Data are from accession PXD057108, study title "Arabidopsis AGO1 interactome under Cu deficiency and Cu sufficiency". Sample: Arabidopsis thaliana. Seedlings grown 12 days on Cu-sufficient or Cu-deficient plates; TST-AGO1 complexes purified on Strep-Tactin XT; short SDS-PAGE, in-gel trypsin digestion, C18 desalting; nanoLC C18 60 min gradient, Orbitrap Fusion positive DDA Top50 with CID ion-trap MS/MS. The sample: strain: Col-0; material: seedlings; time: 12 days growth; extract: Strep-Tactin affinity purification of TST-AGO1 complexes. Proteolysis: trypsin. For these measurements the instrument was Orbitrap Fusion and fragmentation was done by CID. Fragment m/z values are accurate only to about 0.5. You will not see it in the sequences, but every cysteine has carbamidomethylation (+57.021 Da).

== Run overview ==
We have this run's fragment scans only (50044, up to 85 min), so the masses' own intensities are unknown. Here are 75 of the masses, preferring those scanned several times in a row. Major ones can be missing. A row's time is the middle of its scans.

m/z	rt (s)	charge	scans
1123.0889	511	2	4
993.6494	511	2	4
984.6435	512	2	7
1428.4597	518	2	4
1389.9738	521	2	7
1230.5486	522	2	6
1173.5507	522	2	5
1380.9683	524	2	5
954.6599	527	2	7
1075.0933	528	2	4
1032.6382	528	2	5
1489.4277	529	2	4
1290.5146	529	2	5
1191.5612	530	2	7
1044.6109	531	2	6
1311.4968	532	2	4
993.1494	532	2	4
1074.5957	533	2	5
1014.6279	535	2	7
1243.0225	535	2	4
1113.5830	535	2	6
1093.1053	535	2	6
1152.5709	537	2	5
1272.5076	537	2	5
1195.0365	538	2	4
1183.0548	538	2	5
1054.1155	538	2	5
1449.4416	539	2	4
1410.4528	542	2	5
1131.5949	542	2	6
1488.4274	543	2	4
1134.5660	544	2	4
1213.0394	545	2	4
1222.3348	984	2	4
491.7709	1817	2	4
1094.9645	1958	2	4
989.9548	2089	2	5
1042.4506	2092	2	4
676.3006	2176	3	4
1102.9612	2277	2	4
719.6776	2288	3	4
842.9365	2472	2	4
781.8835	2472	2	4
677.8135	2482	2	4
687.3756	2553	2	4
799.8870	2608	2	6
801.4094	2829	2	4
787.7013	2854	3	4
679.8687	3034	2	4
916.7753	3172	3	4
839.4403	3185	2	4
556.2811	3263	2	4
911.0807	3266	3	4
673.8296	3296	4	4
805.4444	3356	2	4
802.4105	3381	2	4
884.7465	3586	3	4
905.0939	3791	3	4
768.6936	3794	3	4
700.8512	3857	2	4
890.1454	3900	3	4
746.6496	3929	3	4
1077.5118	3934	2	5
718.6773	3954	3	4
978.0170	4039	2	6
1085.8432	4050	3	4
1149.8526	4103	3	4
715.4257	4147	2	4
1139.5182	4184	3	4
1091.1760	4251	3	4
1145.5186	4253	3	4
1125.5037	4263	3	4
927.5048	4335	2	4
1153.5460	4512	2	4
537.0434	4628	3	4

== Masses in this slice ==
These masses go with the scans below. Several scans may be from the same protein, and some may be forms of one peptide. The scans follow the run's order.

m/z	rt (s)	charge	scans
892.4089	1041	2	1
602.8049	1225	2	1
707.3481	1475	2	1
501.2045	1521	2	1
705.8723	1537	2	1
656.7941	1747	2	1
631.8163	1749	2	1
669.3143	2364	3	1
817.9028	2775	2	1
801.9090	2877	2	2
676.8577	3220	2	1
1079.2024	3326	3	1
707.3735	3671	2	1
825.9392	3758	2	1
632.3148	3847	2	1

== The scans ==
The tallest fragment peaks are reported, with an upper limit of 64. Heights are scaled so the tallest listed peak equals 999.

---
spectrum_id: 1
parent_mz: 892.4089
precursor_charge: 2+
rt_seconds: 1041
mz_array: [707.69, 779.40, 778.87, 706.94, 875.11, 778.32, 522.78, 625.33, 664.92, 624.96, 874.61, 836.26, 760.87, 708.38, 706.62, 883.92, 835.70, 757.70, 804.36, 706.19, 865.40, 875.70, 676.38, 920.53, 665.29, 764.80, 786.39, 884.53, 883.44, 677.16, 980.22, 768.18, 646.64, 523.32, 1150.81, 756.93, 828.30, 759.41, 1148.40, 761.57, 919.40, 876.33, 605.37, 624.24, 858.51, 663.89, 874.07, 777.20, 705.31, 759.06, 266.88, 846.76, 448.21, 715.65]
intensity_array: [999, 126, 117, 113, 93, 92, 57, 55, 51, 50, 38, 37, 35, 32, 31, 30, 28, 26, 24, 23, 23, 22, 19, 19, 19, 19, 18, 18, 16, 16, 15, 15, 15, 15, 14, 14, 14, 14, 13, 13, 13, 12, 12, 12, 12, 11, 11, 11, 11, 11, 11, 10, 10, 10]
Annotated peaks: y7 = 804.36; b7 = 865.40
Proposed sequence: YTNEKNDDKSPSETR
Confidence: probable, 90%

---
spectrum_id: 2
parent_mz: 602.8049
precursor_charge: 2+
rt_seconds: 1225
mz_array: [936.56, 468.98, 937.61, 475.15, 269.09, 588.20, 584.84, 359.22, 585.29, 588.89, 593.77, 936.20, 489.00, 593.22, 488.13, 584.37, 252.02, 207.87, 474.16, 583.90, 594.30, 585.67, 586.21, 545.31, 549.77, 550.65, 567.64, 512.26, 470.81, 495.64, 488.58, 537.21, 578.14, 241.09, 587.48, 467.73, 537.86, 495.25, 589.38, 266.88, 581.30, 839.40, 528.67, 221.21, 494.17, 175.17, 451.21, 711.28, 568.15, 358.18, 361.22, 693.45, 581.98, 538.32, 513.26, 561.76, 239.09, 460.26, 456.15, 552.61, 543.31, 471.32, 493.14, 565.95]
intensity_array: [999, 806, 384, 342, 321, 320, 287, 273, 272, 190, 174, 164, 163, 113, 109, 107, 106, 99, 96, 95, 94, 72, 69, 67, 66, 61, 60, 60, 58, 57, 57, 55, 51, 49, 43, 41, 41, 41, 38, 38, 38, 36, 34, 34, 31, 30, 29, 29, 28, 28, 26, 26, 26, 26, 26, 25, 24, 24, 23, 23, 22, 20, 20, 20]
Annotated peaks: y1 +R = 175.17; y4 +HSL = 512.26; y6 +AQ = 711.28; y7 +Q = 839.40; y8 +P = 936.56; y8²⁺ = 468.98; b2 +MH = 269.09; b4 +PQ = 494.17; y3-NH3 = 358.18; y4-NH3 = 495.25; b2-NH3 = 252.02; a2 = 241.09; parent-H2O²⁺ = 593.77; y4 isotope = 513.26; y8 isotope = 937.61
Proposed sequence: MHPQAQHSLR
Confidence: confident, 99%

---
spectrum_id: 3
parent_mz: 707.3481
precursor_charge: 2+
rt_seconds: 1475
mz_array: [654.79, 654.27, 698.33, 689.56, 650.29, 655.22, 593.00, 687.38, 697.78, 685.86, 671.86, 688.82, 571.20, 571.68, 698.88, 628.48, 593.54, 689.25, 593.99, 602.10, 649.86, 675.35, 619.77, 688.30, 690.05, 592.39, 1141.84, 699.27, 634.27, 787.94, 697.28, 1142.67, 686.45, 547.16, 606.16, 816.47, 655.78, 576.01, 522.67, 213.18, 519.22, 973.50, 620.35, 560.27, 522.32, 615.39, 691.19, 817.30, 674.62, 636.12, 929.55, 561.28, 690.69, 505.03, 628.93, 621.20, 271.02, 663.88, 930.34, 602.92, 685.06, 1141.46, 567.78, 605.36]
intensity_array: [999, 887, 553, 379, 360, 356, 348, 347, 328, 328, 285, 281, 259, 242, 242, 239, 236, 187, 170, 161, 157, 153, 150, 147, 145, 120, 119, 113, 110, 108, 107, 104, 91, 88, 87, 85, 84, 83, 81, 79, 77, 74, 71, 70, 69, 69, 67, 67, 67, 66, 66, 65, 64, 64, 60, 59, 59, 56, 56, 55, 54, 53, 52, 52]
Annotated peaks: y4 = 519.22; y6 +PA = 687.38; y7 +E = 816.47; y8 +L = 929.55; y9²⁺ +D = 522.67; y10 +P = 1141.46; y10²⁺ = 571.20; y11²⁺ +N = 628.48; y12²⁺ +S = 671.86; b12²⁺ = 634.27; parent-H2O²⁺ = 698.33; y6 isotope = 688.30
Proposed sequence: ASNPDLEPADKEK
Confidence: confident, 99%

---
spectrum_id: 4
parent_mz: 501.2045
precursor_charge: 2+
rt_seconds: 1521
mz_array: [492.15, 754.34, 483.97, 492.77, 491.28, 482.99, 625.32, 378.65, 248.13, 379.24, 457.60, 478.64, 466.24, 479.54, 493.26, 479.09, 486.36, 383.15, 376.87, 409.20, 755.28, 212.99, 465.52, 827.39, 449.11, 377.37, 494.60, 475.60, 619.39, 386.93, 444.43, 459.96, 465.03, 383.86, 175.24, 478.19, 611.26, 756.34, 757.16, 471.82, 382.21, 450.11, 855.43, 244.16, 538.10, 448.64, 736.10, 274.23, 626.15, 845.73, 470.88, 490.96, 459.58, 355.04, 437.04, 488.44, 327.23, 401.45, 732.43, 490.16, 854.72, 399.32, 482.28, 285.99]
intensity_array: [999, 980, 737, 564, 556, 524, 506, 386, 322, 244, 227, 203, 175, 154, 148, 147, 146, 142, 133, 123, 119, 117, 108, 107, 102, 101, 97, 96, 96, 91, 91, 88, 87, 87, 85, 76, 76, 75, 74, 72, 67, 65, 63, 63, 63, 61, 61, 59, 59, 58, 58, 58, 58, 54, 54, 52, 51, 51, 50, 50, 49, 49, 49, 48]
Annotated peaks: y1 +R = 175.24; y3 +SF = 409.20; y5 +SE = 625.32; y6 +E = 754.34; y7²⁺ +C = 457.60; b2 +SC = 248.13; b7 = 827.39; parent-H2O²⁺ = 492.15; y5 isotope = 626.15; y6 isotope = 755.28
Proposed sequence: SCESESFR
Confidence: probable, 85%

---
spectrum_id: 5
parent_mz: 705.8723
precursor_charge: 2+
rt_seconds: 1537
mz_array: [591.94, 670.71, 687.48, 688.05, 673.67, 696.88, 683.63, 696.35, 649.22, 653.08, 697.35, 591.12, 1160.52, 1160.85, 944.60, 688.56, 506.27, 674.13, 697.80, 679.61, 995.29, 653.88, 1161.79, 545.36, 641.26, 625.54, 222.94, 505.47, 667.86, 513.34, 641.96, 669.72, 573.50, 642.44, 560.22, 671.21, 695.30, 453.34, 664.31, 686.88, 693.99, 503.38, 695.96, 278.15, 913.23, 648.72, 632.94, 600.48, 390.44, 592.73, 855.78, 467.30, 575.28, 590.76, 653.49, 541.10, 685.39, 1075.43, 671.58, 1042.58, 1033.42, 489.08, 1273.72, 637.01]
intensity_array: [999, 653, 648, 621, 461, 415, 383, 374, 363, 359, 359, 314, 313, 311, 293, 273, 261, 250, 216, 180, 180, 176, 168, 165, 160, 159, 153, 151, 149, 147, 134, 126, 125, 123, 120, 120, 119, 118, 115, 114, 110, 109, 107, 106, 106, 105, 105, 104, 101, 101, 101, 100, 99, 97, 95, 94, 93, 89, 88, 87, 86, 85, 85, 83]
Annotated peaks: y4 = 545.36; y5 +E = 674.13; y8 +AQA = 944.60; y10 +TD = 1160.52; y11 +I = 1273.72; b4 = 467.30; b9 = 995.29; y9-NH3 = 1042.58; a2 = 222.94; parent-H2O²⁺ = 696.88
Proposed sequence: HITDAQAEELRK
Confidence: confident, 99%

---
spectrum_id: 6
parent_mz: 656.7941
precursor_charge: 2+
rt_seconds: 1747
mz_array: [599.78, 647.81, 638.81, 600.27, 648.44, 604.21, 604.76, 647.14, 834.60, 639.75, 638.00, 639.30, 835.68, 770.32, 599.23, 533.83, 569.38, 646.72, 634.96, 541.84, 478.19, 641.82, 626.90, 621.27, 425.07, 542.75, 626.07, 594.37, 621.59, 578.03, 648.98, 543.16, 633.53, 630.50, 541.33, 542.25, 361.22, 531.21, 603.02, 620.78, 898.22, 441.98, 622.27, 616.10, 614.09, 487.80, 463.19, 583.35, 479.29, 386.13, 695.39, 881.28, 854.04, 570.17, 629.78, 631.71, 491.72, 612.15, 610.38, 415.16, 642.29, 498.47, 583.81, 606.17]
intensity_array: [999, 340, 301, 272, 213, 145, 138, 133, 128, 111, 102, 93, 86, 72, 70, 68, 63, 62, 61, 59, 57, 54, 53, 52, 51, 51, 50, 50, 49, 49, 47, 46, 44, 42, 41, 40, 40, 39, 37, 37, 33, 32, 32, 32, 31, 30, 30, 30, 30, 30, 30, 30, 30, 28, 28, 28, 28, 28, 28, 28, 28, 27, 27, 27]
Annotated peaks: y6 = 770.32; b4 = 415.16; b5 +Q = 543.16; b6 +G = 600.27; parent-H2O²⁺ = 647.81
Proposed sequence: TGQQQGCCFVK
Confidence: confident, 98%

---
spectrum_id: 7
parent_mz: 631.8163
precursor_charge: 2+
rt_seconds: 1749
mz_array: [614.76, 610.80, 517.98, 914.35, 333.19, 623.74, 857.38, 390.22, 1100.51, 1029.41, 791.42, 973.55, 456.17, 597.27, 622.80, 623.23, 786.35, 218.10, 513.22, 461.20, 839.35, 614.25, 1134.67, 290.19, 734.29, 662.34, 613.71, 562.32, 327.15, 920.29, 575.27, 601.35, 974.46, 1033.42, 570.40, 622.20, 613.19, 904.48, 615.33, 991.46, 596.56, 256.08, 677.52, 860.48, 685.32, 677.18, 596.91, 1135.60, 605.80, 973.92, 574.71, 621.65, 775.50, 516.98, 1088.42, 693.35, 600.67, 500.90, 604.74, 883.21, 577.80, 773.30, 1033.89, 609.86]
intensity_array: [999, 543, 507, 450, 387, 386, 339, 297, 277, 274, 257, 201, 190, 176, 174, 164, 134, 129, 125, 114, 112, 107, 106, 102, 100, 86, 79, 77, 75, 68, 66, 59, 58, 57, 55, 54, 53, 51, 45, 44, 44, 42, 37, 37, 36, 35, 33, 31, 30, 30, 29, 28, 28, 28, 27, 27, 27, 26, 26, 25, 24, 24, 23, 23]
Annotated peaks: y2 +DR = 290.19; y5 +GID = 575.27; y6 +S = 662.34; y7 +L = 775.50; y8 +E = 904.48; y9 +E = 1033.42; y10 +T = 1134.67; b5 = 601.35; b9 = 973.55; b10 +D = 1088.42; parent-H2O²⁺ = 622.80; parent-NH3²⁺ = 623.74; y10 isotope = 1135.60
Proposed sequence: KTEELSGIDDR
Confidence: confident, 98%

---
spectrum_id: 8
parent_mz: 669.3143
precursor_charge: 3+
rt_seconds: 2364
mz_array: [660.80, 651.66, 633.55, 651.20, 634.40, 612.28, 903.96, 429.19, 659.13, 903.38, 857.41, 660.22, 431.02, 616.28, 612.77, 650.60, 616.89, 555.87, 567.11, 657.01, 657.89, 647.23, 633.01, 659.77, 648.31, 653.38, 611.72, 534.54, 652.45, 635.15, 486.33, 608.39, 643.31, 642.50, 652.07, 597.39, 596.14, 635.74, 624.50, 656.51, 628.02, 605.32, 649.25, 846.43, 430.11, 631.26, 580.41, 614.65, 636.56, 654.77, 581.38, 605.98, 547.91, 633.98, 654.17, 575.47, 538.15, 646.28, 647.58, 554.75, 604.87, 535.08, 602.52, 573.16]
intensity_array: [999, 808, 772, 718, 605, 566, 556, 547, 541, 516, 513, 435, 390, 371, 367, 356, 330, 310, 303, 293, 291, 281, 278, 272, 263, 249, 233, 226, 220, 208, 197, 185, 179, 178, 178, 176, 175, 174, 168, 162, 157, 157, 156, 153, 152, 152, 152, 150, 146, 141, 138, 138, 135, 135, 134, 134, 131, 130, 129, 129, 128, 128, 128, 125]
Annotated peaks: y5 = 597.39; y7 +PY = 857.41; y15²⁺ = 903.38; b10²⁺ = 575.47; y8²⁺ or y12³⁺ = 486.33
Proposed sequence: TVDAYEREANPYYSTAR
Confidence: probable, 90%

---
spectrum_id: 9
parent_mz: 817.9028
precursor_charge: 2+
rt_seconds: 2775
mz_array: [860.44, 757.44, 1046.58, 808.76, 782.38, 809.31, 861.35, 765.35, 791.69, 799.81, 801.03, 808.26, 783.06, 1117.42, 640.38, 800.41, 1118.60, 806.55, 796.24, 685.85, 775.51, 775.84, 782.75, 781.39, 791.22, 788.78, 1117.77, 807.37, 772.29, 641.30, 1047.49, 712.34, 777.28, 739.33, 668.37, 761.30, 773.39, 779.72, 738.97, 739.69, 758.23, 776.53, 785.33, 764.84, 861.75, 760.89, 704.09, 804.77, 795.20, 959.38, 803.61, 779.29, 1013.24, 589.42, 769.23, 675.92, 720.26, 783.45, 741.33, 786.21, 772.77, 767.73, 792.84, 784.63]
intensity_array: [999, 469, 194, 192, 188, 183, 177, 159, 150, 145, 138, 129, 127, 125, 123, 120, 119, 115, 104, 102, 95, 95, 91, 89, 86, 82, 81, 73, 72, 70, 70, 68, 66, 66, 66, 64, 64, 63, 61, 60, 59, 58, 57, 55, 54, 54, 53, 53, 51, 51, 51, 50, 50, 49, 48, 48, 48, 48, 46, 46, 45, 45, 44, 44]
Annotated peaks: y8 = 860.44; y10 +SV = 1046.58; y11 +A = 1117.42; y15²⁺ = 782.38; b6 = 589.42; b8 +SV = 775.51; b8-H2O = 757.44; parent-H2O²⁺ = 808.76; y8 isotope = 861.35; y10 isotope = 1047.49
Proposed sequence: AMESVASVPSADLTEK
Confidence: probable, 90%

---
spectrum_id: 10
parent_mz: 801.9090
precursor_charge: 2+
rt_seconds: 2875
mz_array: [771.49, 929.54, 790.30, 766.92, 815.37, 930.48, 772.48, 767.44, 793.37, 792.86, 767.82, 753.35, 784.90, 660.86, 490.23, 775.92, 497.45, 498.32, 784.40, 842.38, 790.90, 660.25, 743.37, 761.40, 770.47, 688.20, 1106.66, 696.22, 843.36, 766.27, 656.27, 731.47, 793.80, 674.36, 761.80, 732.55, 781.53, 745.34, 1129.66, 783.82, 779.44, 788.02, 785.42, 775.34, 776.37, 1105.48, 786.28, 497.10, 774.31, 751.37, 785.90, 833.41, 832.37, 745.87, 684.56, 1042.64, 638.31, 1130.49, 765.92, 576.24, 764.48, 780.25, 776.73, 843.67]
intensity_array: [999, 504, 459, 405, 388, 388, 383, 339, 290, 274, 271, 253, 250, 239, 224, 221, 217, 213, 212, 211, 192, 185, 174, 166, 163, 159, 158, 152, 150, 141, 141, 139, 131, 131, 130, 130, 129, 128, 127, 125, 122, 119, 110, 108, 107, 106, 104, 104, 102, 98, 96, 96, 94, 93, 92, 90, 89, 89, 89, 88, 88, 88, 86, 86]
Annotated peaks: y5 = 490.23; y8 +PAI = 771.49; y10 +SA = 929.54; y11 +L = 1042.64; y12 +S = 1129.66; b8 = 761.40; b9 +A = 832.37; b8-H2O = 743.37; y7 or b7 = 674.36; parent-H2O²⁺ = 792.86; y8 isotope = 772.48; y12 isotope = 1130.49
Proposed sequence: GSDLTSLSAPAISNGGR
Confidence: probable, 90%

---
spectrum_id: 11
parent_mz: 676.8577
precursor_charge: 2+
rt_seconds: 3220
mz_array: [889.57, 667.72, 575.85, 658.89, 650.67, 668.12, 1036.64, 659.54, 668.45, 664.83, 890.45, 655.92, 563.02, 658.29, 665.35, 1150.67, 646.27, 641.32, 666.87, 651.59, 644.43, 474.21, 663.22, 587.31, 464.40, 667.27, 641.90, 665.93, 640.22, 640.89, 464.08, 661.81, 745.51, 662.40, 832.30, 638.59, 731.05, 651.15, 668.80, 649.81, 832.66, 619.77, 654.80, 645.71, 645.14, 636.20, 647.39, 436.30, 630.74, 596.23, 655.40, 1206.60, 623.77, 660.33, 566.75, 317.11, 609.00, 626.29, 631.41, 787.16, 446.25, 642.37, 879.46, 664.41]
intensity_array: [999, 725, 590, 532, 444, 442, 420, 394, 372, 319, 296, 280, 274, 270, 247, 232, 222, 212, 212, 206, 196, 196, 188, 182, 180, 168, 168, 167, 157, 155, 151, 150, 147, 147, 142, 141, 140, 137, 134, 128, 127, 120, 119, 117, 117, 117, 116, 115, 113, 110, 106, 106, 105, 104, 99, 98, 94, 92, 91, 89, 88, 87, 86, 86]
Annotated peaks: y4 = 474.21; y5 +L = 587.31; y6 +A = 658.29; y7 +S = 745.51; y8 +S = 832.66; y9 +G = 889.57; y10 +F = 1036.64; y11 +N = 1150.67; y11²⁺ = 575.85; b3 +TTN = 317.11; b4 +F = 464.40; b9 = 879.46; b12 +DLV = 1206.60; b4-H2O = 446.25; parent-H2O²⁺ = 667.72; y9 isotope = 890.45
Proposed sequence: TTNFGSSALDLVK
Confidence: confident, 99%

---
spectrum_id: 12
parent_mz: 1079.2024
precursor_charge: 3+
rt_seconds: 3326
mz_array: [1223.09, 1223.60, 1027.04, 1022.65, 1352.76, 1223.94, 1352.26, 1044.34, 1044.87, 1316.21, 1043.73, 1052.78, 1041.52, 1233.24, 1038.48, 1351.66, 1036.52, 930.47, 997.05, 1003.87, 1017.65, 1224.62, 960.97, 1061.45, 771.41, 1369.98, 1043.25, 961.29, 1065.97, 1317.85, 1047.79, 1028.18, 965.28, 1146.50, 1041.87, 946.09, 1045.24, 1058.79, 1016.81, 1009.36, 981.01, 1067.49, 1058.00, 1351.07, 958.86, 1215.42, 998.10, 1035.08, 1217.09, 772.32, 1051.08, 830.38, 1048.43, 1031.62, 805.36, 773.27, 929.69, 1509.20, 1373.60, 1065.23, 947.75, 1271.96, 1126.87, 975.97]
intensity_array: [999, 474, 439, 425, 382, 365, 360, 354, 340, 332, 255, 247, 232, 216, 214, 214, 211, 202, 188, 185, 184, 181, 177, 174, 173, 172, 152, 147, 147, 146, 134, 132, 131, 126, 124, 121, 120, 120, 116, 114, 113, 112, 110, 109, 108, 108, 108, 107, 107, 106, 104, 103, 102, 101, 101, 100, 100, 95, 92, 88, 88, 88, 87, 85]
Annotated peaks: no assignments
Proposed sequence: no peptide assigned

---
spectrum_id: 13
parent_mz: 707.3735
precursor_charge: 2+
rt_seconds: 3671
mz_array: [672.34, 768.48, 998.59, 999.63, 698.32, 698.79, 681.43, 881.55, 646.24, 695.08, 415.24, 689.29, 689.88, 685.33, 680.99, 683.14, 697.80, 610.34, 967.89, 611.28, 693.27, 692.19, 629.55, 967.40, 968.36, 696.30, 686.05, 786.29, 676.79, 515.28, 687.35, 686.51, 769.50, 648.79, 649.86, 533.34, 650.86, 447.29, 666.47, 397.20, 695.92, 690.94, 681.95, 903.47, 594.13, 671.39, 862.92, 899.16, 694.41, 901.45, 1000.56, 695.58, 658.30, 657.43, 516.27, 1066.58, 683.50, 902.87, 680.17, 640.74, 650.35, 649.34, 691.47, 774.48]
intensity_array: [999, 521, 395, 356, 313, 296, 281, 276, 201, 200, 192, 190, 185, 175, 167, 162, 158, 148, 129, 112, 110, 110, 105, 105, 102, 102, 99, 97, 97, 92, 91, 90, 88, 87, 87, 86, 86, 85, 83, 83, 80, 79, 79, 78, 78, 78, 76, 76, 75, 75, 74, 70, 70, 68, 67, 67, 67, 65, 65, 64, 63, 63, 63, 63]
Annotated peaks: y4 = 447.29; y5 +Y = 610.34; y6 +A = 681.43; y7 +S = 768.48; y8 +L = 881.55; b5 = 533.34; b6 +L = 646.24; b9 +SAY = 967.40; b10 +V = 1066.58; b5-H2O = 515.28; parent-H2O²⁺ = 698.32; y7 isotope = 769.50
Proposed sequence: SFNALLSAYVNSK
Confidence: confident, 99%

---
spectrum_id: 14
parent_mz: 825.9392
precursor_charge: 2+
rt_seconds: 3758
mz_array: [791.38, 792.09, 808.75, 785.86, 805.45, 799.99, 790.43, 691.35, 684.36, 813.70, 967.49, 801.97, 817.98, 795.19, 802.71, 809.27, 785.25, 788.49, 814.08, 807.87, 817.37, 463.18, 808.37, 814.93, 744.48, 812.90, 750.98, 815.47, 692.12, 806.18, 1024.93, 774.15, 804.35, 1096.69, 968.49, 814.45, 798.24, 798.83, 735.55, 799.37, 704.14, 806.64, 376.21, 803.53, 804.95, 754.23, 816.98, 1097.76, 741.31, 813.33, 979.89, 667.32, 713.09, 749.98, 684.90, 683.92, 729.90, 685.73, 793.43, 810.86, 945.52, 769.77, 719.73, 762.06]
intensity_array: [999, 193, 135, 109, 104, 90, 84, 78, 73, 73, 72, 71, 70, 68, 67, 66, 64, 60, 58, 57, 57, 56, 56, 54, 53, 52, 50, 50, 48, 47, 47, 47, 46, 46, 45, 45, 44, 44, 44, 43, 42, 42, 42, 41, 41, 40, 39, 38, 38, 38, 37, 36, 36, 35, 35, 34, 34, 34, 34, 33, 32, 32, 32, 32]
Annotated peaks: y3 +SNR = 376.21; y4 +S = 463.18; y6 +DL = 691.35; y7 +L = 804.35; y8 +Y = 967.49; b6 = 684.36; b6-NH3 = 667.32; y8 isotope = 968.49
Proposed sequence: LLTNLEYLDLSSNR
Confidence: probable, 90%

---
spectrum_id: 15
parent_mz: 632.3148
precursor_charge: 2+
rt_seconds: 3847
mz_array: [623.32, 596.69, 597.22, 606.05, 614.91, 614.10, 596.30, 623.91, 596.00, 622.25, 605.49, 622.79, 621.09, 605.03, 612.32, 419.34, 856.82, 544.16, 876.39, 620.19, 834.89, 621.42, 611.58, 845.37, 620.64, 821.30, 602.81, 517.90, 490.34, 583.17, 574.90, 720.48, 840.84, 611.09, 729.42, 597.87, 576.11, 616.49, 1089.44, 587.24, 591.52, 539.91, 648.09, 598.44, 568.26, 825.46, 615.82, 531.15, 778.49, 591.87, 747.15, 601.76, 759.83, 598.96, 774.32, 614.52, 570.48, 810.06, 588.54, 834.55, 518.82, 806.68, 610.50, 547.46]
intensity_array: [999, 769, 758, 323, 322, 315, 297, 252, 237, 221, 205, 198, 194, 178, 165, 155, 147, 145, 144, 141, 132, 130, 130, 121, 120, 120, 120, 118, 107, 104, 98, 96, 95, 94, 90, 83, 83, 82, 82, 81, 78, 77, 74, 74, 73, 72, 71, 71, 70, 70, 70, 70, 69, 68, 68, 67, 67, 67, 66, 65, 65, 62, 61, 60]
Annotated peaks: y3 +MIR = 419.34; y4 +A = 490.34; y6 +VM = 720.48; y7 +T = 821.30; b5 = 544.16; b7 +VM = 774.32; b8 +A = 845.37; b10 +MI = 1089.44; parent-H2O²⁺ = 623.32
Proposed sequence: [Acetyl]-ANSQTVMAMIR
Confidence: confident, 99%

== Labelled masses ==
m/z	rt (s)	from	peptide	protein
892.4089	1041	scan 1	YTNEKNDDKSPSETR	NIG (A0A178V2M7)
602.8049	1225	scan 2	MHPQAQHSLR	UBP1A
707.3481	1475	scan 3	ASNPDLEPADKEK	PRP40C
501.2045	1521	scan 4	SCESESFR	At3g13150
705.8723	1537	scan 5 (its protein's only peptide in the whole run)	HITDAQAEELRK	FC2 (rests on one peptide)
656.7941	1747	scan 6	TGQQQGCCFVK	FCA
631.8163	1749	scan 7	KTEELSGIDDR	PRP40C
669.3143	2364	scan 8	TVDAYEREANPYYSTAR	MCCB
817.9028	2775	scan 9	AMESVASVPSADLTEK	PRP40C
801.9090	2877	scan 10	GSDLTSLSAPAISNGGR	PRP40C
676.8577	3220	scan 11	TTNFGSSALDLVK	PRP40C
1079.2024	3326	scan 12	unlabelled	-
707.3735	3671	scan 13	SFNALLSAYVNSK	At3g13150
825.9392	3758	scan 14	LLTNLEYLDLSSNR	MIK2
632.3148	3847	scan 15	[Acetyl]-ANSQTVMAMIR	At3g53970

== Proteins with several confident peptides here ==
- Scans 3, 7, 9, 10 and 11: 5 peptides of Pre-mRNA-processing protein 40C (PRP40C, Q9LT25). These scans cover residues 226-236, 340-372, 379-391 and 728-740 of its 835 residues.
- Scans 4 and 13: 2 peptides of Pentatricopeptide repeat-containing protein At3g13150 (At3g13150, Q9LK58). These scans cover residues 77-84 and 159-171 of its 551 residues.